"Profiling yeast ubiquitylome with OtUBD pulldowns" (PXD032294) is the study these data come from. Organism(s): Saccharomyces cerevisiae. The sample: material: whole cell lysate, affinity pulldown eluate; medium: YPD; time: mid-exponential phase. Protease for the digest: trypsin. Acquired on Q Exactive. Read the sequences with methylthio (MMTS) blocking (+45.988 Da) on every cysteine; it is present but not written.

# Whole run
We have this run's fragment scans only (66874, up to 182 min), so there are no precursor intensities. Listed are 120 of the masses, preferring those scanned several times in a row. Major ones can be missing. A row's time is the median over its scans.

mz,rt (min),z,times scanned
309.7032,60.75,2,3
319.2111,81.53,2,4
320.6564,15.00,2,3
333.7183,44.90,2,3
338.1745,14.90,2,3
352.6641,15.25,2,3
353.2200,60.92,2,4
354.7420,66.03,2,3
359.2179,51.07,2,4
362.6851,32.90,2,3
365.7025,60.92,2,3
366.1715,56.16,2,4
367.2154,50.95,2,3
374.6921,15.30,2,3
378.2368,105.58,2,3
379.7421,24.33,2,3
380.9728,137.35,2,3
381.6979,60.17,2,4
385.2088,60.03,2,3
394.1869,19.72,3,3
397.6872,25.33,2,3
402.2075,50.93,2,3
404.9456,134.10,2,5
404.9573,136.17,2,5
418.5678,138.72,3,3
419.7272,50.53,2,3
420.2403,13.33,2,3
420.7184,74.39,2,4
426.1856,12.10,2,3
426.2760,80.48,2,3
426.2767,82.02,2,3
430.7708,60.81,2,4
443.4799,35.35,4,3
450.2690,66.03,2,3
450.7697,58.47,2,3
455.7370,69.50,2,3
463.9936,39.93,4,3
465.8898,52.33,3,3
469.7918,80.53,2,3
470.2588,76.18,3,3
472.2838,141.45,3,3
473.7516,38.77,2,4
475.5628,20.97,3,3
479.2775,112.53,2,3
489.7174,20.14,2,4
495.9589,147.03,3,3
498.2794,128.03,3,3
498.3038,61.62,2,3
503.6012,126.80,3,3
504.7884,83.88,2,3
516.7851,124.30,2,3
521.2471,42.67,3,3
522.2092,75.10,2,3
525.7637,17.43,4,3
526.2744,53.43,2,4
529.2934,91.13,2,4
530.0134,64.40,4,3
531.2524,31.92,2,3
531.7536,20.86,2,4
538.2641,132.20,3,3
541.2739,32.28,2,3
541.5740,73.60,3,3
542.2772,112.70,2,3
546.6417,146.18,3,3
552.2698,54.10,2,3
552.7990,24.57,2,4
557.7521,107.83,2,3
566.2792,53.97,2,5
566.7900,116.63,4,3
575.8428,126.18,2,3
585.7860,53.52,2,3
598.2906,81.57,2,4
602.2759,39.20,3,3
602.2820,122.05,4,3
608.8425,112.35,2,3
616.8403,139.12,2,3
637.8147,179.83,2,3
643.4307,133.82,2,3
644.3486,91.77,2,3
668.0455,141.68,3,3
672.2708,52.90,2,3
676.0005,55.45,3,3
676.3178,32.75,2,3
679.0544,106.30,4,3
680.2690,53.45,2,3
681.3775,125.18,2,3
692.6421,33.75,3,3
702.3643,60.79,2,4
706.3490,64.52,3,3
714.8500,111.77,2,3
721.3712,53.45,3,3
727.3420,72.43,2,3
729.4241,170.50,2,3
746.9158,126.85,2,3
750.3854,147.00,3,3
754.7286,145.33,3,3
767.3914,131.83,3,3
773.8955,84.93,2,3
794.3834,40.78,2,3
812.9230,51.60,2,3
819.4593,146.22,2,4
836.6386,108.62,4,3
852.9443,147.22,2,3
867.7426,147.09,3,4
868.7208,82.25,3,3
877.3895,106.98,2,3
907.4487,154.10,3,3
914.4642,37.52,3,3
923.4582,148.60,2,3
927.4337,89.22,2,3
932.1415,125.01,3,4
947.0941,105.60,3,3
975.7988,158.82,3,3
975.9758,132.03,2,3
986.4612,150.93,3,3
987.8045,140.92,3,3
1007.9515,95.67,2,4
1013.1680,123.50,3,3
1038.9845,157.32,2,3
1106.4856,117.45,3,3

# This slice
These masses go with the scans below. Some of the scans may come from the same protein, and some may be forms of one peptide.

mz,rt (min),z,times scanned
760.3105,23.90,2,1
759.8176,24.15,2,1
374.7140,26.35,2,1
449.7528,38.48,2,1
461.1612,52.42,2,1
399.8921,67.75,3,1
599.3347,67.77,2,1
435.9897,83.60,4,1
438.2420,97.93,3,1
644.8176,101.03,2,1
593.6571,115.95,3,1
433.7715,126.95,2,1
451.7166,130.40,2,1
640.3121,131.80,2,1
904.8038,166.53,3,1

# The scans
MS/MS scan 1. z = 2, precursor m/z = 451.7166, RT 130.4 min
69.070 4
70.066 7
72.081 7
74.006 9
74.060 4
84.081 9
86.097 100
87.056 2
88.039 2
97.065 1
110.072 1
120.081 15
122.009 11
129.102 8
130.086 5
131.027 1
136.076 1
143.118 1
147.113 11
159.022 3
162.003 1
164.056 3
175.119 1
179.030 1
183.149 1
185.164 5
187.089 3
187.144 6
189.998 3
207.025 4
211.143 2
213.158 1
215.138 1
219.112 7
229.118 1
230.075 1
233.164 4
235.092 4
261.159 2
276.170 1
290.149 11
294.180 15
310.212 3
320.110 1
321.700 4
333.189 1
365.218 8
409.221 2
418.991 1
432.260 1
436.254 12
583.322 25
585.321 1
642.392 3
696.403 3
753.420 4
Ions assigned: 147.113 [y1+ +K]; 294.180 [y2+ +F]; 365.218 [y3+ +A]; 436.254 [y4+ +A]; 583.322 [y5+ +F]; 696.403 [y6+ +I]; 753.420 [y7+ +G]; 207.025 [b2+ +CG]; 320.110 [b3+ +I]; 129.102 [y1-H2O+]; 130.086 [y1-NH3+]; 276.170 [y2-H2O+]; 122.009 [a1+]; 179.030 [a2+]; 219.112 [int. FA]; 233.164 [int. IF-CO]; 261.159 [int. IF]; 290.149 [int. FAA]; 84.081 [imm. K-NH3]; 86.097 [imm. L/I]; 120.081 [imm. F]
Suggested sequence: CGIFAAFK (0.99)
Source protein: Asparagine synthetase [glutamine-hydrolyzing] 2 (ASN2, P49090)

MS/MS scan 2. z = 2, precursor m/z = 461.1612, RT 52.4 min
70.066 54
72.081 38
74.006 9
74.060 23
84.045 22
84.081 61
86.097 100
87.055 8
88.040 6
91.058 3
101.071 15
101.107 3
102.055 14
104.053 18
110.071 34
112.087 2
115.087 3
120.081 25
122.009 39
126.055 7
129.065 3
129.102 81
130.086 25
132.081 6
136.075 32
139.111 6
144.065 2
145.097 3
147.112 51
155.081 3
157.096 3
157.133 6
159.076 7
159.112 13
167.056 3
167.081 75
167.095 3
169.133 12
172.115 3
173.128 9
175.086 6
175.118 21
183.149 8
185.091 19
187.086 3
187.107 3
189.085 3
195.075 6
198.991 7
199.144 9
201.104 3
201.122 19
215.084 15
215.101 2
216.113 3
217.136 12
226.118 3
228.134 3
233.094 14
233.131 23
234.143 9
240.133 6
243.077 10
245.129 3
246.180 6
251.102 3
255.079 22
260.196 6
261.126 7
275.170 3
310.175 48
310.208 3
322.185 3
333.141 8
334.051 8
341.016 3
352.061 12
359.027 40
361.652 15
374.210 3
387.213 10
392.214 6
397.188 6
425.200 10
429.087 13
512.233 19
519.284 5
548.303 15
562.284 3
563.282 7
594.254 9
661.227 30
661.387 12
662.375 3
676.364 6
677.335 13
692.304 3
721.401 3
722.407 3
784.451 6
Ions assigned: 147.112 [y1+ +K]; 310.175 [y2+ +Y]; 425.200 [y3+ +D]; 512.233 [y4+ +S]; 661.227 [y5+ +C]; 129.102 [y1-H2O+]; 130.086 [y1-NH3+]; 243.077 [b2-H2O+]; 102.055 [a1+]; 233.094 [a2+]; 84.045 [imm. E-H2O]; 84.081 [imm. K-NH3]; 88.040 [imm. D]; 101.107 [imm. K]; 104.053 [imm. M]; 136.075 [imm. Y]
Suggested sequence: EMCSDYK (0.98)
Source protein: Asparagine synthetase [glutamine-hydrolyzing] 2 (ASN2, P49090)

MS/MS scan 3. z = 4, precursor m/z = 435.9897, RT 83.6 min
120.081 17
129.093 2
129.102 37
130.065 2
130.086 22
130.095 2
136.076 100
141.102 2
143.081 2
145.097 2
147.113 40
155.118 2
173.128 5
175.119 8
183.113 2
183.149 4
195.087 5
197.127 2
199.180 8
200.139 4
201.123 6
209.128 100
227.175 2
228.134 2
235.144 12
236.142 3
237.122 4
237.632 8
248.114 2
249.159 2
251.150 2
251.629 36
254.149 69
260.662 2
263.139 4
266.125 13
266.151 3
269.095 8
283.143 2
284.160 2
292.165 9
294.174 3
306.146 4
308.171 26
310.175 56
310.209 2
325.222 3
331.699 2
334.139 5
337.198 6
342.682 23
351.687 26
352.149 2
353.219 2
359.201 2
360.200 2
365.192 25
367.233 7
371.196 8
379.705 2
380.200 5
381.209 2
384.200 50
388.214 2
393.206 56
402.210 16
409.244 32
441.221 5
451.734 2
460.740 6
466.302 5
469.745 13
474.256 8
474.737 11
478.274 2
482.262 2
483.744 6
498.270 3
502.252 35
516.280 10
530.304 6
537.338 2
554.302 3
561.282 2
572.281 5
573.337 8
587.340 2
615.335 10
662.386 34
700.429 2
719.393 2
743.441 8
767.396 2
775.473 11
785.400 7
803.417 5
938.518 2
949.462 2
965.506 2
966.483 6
Ions assigned: -
Suggested sequence: no peptide assigned

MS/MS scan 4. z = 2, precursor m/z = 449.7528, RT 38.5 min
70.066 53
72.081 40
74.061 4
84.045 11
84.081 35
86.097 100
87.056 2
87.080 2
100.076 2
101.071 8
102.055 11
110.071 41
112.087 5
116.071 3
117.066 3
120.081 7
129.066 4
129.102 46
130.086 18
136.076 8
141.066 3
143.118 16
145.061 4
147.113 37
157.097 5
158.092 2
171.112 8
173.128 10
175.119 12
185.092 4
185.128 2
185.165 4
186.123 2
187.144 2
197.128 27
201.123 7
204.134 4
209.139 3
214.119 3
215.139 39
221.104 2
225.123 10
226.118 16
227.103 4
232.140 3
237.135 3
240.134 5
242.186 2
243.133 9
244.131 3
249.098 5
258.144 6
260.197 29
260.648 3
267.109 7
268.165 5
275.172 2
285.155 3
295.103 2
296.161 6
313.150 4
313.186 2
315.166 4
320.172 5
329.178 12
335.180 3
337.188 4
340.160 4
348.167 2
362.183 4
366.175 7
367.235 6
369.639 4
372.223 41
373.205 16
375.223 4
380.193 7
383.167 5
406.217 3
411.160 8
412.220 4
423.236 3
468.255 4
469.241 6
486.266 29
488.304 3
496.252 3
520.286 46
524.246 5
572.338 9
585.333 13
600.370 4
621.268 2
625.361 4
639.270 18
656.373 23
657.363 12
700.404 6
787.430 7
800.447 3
Ions assigned: 147.113 [y1+ +K]; 275.172 [y2+ +Q]; 372.223 [y3+ +P]; 486.266 [y4+ +N]; 585.333 [y5+ +V]; 656.373 [y6+ +A]; 243.133 [b2+ +EL]; 129.102 [y1-H2O+]; 130.086 [y1-NH3+]; 258.144 [y2-NH3+]; 468.255 [y4-H2O+]; 469.241 [y4-NH3+]; 225.123 [b2-H2O+]; 296.161 [b3-H2O+]; 102.055 [a1+]; 215.139 [a2+]; 143.118 [int. AV-CO]; 171.112 [int. AV]; 185.128 [int. LA]; 186.123 [int. VN-CO]; 214.119 [int. VN]; 226.118 [int. PQ]; 285.155 [int. AVN]; 340.160 [int. NPQ]; 70.066 [imm. P]; 72.081 [imm. V]; 84.045 [imm. E-H2O]; 84.081 [imm. K-NH3]; 86.097 [imm. L/I]; 87.056 [imm. N]; 101.071 [imm. Q]
Suggested sequence: ELAVNPQK (0.99)
Source protein: Phosphate system positive regulatory protein PHO81 (PHO81, P17442)

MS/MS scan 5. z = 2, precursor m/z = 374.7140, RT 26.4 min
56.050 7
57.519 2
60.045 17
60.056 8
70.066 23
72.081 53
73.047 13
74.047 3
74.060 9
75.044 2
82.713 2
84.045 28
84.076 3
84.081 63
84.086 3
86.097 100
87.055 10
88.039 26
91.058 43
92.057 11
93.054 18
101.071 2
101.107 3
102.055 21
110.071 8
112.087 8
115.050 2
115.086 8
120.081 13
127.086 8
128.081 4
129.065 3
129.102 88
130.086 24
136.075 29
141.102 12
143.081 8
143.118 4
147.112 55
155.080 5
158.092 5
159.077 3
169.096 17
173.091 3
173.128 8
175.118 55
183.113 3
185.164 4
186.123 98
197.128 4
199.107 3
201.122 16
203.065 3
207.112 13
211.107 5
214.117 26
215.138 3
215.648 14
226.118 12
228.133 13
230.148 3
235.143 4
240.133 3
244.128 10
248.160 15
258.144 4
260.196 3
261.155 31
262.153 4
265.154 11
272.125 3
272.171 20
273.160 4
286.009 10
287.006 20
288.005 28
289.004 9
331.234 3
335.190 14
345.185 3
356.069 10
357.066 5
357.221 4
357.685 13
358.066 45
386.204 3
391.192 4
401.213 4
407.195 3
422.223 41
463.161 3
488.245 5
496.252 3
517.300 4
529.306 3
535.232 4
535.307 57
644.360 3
Ions assigned: 147.112 [y1+ +K]; 248.160 [y2+ +T]; 335.190 [y3+ +S]; 422.223 [y4+ +S]; 535.307 [y5+ +I]; 214.117 [b2+ +NV]; 129.102 [y1-H2O+]; 130.086 [y1-NH3+]; 230.148 [y2-H2O+]; 517.300 [y5-H2O+]; 87.055 [a1+]; 186.123 [a2+]; 60.045 [imm. S]; 72.081 [imm. V]; 74.060 [imm. T]; 84.081 [imm. K-NH3]; 86.097 [imm. L/I]; 101.107 [imm. K]
Suggested sequence: NVISSTK (0.98)
Source protein: Phosphate system positive regulatory protein PHO81 (PHO81, P17442)

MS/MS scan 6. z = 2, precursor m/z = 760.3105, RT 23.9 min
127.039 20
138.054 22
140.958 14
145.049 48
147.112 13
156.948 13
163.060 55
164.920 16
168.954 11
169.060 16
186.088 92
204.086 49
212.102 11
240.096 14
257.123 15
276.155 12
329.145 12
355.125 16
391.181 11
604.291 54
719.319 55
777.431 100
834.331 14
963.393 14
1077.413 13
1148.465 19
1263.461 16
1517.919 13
Ions assigned: 147.112 [y1+ +K]; 276.155 [y2+ +E]; 391.181 [y3+ +D]; 604.291 [y5+ +NV]; 719.319 [y6+ +N(+0.98)]; 963.393 [y8+ +ED]; 1148.465 [y10+ +AN]; 186.088 [b2+ +AN]; 257.123 [b3+ +A]; 169.060 [b2-NH3+]; 240.096 [b3-NH3+]; 355.125 [b4-NH3+]; 329.145 [int. N(+0.98)NV]
Suggested sequence: ANADANEDN(+0.98)NVDEK (0.90) or ANADANEDNN(+0.98)VDEK (0.10)
Source protein: Asparagine synthetase [glutamine-hydrolyzing] 2 (ASN2, P49090)

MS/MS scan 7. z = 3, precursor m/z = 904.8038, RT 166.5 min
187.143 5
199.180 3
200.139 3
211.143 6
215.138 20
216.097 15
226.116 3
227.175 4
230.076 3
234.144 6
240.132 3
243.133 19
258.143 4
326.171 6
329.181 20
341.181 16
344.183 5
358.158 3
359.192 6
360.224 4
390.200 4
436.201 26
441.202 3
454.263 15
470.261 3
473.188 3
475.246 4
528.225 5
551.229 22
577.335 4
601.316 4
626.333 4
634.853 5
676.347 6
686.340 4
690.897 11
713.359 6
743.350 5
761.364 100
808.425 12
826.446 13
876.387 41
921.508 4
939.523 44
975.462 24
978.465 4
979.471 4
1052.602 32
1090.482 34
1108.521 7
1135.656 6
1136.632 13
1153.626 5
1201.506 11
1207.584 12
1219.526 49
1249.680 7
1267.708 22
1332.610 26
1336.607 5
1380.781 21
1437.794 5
Ions assigned: 234.144 [y2+ +SK]; 436.201 [y4+ +SD]; 551.229 [y5+ +D]; 761.364 [y7+ +PI]; 876.387 [y8+ +D]; 975.462 [y9+ +V]; 1090.482 [y10+ +D]; 1219.526 [y11+ +E]; 1332.610 [y12+ +L]; 243.133 [b2+ +LE]; 390.200 [b3+ +F]; 626.333 [b5+ +VH]; 713.359 [b6+ +S]; 826.446 [b7+ +L]; 939.523 [b8+ +L]; 470.261 [b8++]; 1052.602 [b9+ +I]; 577.335 [b10++ +T]; 1267.708 [b11+ +N]; 1380.781 [b12+ +L]; 690.897 [b12++]; 743.350 [y7-H2O+]; 1201.506 [y11-H2O+]; 808.425 [b7-H2O+]; 921.508 [b8-H2O+]; 1135.656 [b10-H2O+]; 1249.680 [b11-H2O+]; 215.138 [a2+]; 199.180 [int. LL-CO]; 211.143 [int. PI]; 216.097 [int. TN]; 227.175 [int. LL]; 326.171 [int. DPI]; 329.181 [int. ITN]; 358.158 [int. LED]; 528.225 [int. PIDSD]
Suggested sequence: LEFVHSLLITNLLEDVDPIDSDSK (0.99)
Source protein: Phosphate system positive regulatory protein PHO81 (PHO81, P17442)

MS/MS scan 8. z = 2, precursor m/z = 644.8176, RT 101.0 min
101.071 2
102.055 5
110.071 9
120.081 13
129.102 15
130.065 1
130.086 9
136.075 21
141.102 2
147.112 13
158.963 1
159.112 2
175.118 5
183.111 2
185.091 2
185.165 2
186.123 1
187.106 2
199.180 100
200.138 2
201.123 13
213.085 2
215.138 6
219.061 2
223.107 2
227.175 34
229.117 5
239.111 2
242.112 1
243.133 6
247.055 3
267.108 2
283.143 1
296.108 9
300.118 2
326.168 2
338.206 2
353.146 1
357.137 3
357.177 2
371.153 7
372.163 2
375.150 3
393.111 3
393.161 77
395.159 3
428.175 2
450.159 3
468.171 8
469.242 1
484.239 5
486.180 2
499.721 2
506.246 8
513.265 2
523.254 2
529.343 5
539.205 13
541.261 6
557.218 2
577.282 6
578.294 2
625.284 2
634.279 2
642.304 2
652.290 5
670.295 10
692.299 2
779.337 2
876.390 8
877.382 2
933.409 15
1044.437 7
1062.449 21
Ions assigned: 147.112 [y1+ +K]; 296.108 [y2+ +C]; 393.161 [y3+ +P]; 506.246 [y4+ +I]; 577.282 [y5+ +A]; 692.299 [y6+ +D]; 779.337 [y7+ +S]; 876.390 [y8+ +P]; 933.409 [y9+ +G]; 1062.449 [y10+ +E]; 227.175 [b2+ +LI]; 129.102 [y1-H2O+]; 130.086 [y1-NH3+]; 375.150 [y3-H2O+]; 1044.437 [y10-H2O+]; 338.206 [b3-H2O+]; 199.180 [a2+]; 185.091 [int. PS]; 215.138 [int. IE-CO]; 219.061 [int. PC-CO]; 242.112 [int. GPS]; 243.133 [int. IE]; 247.055 [int. PC]; 300.118 [int. PSD]; 357.137 [int. GPSD]; 371.153 [int. EGPS]; 484.239 [int. PSDAI]; 102.055 [imm. E]
Suggested sequence: LIEGPSDAIPCK (0.99)
Source protein: 3-ketodihydrosphingosine reductase TSC10 (TSC10, P38342)

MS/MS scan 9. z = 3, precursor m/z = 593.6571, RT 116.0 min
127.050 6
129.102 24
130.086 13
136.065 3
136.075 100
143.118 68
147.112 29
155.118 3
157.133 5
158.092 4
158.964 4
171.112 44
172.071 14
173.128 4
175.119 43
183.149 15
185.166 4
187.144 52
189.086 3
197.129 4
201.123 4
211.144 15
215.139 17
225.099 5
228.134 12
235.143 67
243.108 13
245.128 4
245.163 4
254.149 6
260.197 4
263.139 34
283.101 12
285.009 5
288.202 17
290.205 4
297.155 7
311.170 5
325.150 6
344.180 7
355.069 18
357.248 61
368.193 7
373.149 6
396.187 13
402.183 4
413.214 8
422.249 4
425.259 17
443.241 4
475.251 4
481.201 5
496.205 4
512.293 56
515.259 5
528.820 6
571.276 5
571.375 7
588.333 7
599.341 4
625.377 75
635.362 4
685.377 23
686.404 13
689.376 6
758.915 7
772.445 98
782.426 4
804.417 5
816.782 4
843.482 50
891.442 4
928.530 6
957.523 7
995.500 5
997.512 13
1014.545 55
Ions assigned: 147.112 [y1+ +K]; 260.197 [y2+ +I]; 357.248 [y3+ +P]; 571.375 [y5+ +TI]; 686.404 [y6+ +D]; 928.530 [y8+ +EI]; 528.820 [y9++ +K]; 685.377 [y12++ +PTD]; 758.915 [y13++ +F]; 263.139 [b2+ +VY]; 129.102 [y1-H2O+]; 130.086 [y1-NH3+]; 245.128 [b2-H2O+]; 235.143 [a2+]; 136.075 [imm. Y]
Suggested sequence: VYFPTDKEIDTIPIK (0.99)
Source protein: Phosphate system positive regulatory protein PHO81 (PHO81, P17442)

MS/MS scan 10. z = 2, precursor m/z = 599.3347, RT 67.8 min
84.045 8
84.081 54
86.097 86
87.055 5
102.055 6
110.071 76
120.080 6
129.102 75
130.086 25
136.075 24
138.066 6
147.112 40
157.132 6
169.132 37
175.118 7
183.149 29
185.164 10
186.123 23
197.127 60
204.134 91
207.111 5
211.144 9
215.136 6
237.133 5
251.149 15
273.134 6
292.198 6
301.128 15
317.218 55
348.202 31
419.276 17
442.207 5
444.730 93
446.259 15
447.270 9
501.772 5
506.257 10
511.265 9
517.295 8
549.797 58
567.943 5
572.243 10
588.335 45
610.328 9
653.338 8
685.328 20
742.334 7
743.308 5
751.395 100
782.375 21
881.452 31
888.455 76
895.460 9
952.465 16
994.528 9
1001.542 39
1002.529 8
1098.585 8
Ions assigned: 147.112 [y1+ +K]; 204.134 [y2+ +G]; 317.218 [y3+ +L]; 446.259 [y4+ +E]; 517.295 [y5+ +A]; 588.335 [y6+ +A]; 751.395 [y7+ +Y]; 888.455 [y8+ +H]; 444.730 [y8++]; 1001.542 [y9+ +L]; 1098.585 [y10+ +P]; 549.797 [y10++]; 197.127 [b2+ +VP]; 447.270 [b4+ +LH]; 610.328 [b5+ +Y]; 881.452 [b8+ +AAE]; 994.528 [b9+ +L]; 129.102 [y1-H2O+]; 130.086 [y1-NH3+]; 186.123 [y2-H2O+]; 292.198 [b3-H2O+]; 169.132 [a2+]; 419.276 [a4+]; 183.149 [int. PL-CO]; 211.144 [int. PL]; 251.149 [int. LH]; 273.134 [int. HY-CO]; 301.128 [int. HY]; 348.202 [int. PLH]; 511.265 [int. PLHY]; 653.338 [int. PLHYAA]; 84.045 [imm. E-H2O]; 84.081 [imm. K-NH3]; 86.097 [imm. L/I]; 102.055 [imm. E]; 110.071 [imm. H]; 136.075 [imm. Y]
Suggested sequence: VPLHYAAELGK (0.99)
Source protein: Phosphate system positive regulatory protein PHO81 (PHO81, P17442)

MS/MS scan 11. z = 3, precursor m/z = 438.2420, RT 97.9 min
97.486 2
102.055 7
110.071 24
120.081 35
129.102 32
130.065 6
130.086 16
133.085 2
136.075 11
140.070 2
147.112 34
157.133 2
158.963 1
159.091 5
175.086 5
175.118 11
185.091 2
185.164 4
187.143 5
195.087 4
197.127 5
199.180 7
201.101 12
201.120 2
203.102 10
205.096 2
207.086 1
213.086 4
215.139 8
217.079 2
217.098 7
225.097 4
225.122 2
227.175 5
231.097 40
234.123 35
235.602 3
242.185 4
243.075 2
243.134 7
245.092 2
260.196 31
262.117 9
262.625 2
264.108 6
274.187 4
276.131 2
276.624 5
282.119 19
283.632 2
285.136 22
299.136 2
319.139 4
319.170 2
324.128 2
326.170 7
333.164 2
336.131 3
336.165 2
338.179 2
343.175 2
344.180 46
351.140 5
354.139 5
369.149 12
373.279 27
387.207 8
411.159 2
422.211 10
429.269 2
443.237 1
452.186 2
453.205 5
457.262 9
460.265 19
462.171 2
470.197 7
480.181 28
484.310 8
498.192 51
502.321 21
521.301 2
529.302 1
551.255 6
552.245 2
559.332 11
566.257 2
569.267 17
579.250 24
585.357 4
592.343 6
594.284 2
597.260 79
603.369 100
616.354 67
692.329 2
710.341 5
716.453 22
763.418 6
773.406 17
Ions assigned: 147.112 [y1+ +K]; 260.196 [y2+ +L]; 373.279 [y3+ +L]; 187.143 [y3++]; 502.321 [y4+ +E]; 603.369 [y5+ +T]; 716.453 [y6+ +I]; 282.119 [b3+ +SGH]; 369.149 [b4+ +S]; 498.192 [b5+ +E]; 597.260 [b6+ +V]; 299.136 [b6++]; 710.341 [b7+ +I]; 129.102 [y1-H2O+]; 130.086 [y1-NH3+]; 242.185 [y2-H2O+]; 484.310 [y4-H2O+]; 585.357 [y5-H2O+]; 264.108 [b3-H2O+]; 351.140 [b4-H2O+]; 480.181 [b5-H2O+]; 579.250 [b6-H2O+]; 692.329 [b7-H2O+]; 470.197 [a5+]; 569.267 [a6+]; 195.087 [int. GH]; 197.127 [int. IT-H2O]; 199.180 [int. LL-CO]; 203.102 [int. TE-CO]; 207.086 [int. HS-H2O]; 213.086 [int. TE-H2O]; 215.139 [int. IT]; 225.097 [int. HS]; 225.122 [int. EL-H2O]; 227.175 [int. LL]; 231.097 [int. TE]; 243.134 [int. EL]; 326.170 [int. ITE-H2O]; 336.131 [int. HSE-H2O]; 344.180 [int. ITE]; 354.139 [int. HSE]; 411.159 [int. GHSE]; 453.205 [int. HSEV]; 457.262 [int. ITEL]; 102.055 [imm. E]; 110.071 [imm. H]
Suggested sequence: SGHSEVITELLK (0.99)
Source protein: Phosphate system positive regulatory protein PHO81 (PHO81, P17442)

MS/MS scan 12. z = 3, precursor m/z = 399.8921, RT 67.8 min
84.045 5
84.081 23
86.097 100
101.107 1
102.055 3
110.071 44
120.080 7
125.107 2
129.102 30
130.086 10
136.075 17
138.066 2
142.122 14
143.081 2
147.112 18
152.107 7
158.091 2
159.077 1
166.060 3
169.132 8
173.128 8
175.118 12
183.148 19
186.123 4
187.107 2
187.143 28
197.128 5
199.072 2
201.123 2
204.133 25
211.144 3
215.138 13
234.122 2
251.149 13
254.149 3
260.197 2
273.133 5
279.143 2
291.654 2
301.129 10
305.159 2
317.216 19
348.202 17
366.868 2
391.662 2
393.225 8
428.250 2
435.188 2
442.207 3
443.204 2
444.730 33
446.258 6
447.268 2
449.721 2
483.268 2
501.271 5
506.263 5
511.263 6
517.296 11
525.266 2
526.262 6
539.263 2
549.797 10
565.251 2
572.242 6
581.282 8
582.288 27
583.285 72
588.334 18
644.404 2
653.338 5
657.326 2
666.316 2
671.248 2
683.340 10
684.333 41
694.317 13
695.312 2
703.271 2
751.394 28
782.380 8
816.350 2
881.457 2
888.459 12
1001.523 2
Same neutral mass as scan 10, at another charge and at about the same time. Shared peaks include scan 10's y3+, y4+, y5+, y6+, y7+, y8+, y8++ and y10++.
Ions assigned: 147.112 [y1+ +K]; 204.133 [y2+ +G]; 317.216 [y3+ +L]; 446.258 [y4+ +E]; 517.296 [y5+ +A]; 588.334 [y6+ +A]; 751.394 [y7+ +Y]; 888.459 [y8+ +H]; 444.730 [y8++]; 501.271 [y9++ +L]; 549.797 [y10++ +P]; 366.868 [y10+++]; 197.128 [b2+ +VP]; 447.268 [b4+ +LH]; 881.457 [b8+]; 129.102 [y1-H2O+]; 130.086 [y1-NH3+]; 186.123 [y2-H2O+]; 187.107 [y2-NH3+]; 428.250 [y4-H2O+]; 169.132 [a2+]; 143.081 [int. AA]; 183.148 [int. PL-CO]; 211.144 [int. PL]; 251.149 [int. LH]; 273.133 [int. HY-CO]; 301.129 [int. HY]; 348.202 [int. PLH]; 435.188 [int. YAAE]; 443.204 [int. HYAA]; 511.263 [int. PLHY]; 653.338 [int. PLHYAA]; 84.045 [imm. E-H2O]; 84.081 [imm. K-NH3]; 86.097 [imm. L/I]; 101.107 [imm. K]; 102.055 [imm. E]; 110.071 [imm. H]; 136.075 [imm. Y]
Suggested sequence: VPLHYAAELGK (0.99)
Source protein: Phosphate system positive regulatory protein PHO81 (PHO81, P17442)

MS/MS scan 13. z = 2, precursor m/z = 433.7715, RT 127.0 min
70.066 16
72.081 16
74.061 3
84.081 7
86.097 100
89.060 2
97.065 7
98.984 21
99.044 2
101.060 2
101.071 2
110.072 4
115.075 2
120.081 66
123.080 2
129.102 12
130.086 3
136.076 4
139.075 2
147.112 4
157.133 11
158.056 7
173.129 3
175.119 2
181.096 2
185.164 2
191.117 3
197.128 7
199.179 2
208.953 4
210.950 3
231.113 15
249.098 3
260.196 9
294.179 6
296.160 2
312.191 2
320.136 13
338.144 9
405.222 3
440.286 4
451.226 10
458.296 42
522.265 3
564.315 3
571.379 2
Ions assigned: 147.112 [y1+ +K]; 260.196 [y2+ +L]; 458.296 [y4+ +PT]; 571.379 [y5+ +I]; 296.160 [b3+ +(-17.03)-QLA]; 129.102 [y1-H2O+]; 130.086 [y1-NH3+]; 440.286 [y4-H2O+]; 197.128 [a2+]; 294.179 [int. IPT-H2O]; 312.191 [int. IPT]; 70.066 [imm. P]; 74.061 [imm. T]; 84.081 [imm. K-NH3]; 86.097 [imm. L/I]; 101.071 [imm. Q]
Suggested sequence: (-17.03)-QLAIPTLK (0.95)
Source protein: Phosphate system positive regulatory protein PHO81 (PHO81, P17442)

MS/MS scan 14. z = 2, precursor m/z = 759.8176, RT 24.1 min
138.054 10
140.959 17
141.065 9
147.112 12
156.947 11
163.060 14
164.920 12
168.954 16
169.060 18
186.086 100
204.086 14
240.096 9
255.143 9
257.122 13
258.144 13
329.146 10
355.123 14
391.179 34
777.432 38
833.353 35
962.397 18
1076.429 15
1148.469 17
Compared with scan 6, this peptide measures about 0.99 Da lighter. Recurring here: scan 6's b2+, b3+, y1+ and y3+. Moved by the same mass: scan 6's y8+ to 962.397.
Ions assigned: 147.112 [y1+ +K]; 391.179 [y3+ +DE]; 833.353 [y7+]; 962.397 [y8+ +E]; 1076.429 [y9+ +N]; 186.086 [b2+ +AN]; 257.122 [b3+ +A]; 258.144 [y2-H2O+]; 169.060 [b2-NH3+]; 240.096 [b3-NH3+]; 355.123 [b4-NH3+]
Suggested sequence: ANADANEDNNVDEK (0.99)
Source protein: Asparagine synthetase [glutamine-hydrolyzing] 2 (ASN2, P49090)

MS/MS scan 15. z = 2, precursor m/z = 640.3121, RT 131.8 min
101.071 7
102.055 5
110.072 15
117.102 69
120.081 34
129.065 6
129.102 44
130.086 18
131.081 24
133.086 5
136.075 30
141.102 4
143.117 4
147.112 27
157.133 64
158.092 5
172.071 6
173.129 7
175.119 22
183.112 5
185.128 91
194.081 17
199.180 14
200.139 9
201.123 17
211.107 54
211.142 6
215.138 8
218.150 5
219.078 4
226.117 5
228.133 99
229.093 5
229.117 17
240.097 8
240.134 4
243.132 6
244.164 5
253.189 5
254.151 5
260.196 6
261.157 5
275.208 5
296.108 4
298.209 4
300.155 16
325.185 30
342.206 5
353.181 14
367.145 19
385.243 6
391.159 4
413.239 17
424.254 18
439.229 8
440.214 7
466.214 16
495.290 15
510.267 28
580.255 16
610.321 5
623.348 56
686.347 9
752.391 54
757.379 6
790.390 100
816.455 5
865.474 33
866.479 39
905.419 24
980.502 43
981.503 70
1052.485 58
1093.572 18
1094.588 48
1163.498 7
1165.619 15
Ions assigned: 147.112 [y1+ +K]; 296.108 [y2+ +C]; 367.145 [y3+ +A]; 466.214 [y4+ +V]; 580.255 [y5+ +N]; 790.390 [y7+ +PL]; 905.419 [y8+ +D]; 1052.485 [y9+ +F]; 228.133 [b2+ +VQ]; 129.102 [y1-H2O+]; 130.086 [y1-NH3+]; 211.107 [b2-NH3+]; 200.139 [a2+]; 325.185 [int. PLN]; 391.159 [int. QFD]; 424.254 [int. PLNV]; 440.214 [int. DPLN]; 495.290 [int. PLNVA]; 101.071 [imm. Q]; 120.081 [imm. F]
Suggested sequence: VQFDPLNVACK (0.99)
Source protein: Phosphate system positive regulatory protein PHO81 (PHO81, P17442)
Apparently also in the isolation window: LALDLEIATYR/2 at m/z 639.36, with 175.119 [y1+]; 185.128 [b2+]; 298.209 [b3+]; 413.239 [b4+]; 439.229 [y3+]; 510.267 [y4+]; 623.348 [y5+]; 752.391 [y6+]; 865.474 [y7+]; 980.502 [y8+]

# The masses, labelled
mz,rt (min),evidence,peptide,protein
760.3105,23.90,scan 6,ANADANEDN(+0.98)NVDEK (site uncertain),ASN2
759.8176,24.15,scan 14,ANADANEDNNVDEK,ASN2
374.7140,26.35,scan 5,NVISSTK,PHO81
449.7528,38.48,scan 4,ELAVNPQK,PHO81
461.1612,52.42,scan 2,EMCSDYK,ASN2
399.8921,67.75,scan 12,VPLHYAAELGK,PHO81
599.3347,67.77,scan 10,VPLHYAAELGK,PHO81
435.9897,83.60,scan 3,unassigned,-
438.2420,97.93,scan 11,SGHSEVITELLK,PHO81
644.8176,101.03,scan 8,LIEGPSDAIPCK,TSC10
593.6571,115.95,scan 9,VYFPTDKEIDTIPIK,PHO81
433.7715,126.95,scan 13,(-17.03)-QLAIPTLK,PHO81
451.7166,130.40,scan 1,CGIFAAFK,ASN2
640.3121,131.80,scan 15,VQFDPLNVACK,PHO81
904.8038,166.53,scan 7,LEFVHSLLITNLLEDVDPIDSDSK,PHO81

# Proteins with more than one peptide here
- Scans 1, 2, 6 and 14: 3 peptides of Asparagine synthetase [glutamine-hydrolyzing] 2 (ASN2, P49090). These scans cover residues 2-9, 85-91 and 254-267 of its 572 residues.
- Scans 4, 5, 7, 9, 10, 11, 12, 13 and 15: 8 peptides of Phosphate system positive regulatory protein PHO81 (PHO81, P17442). These scans cover residues 33-40, 426-460, 499-516, 602-613, 990-1004 and 1088-1095 of its 1178 residues.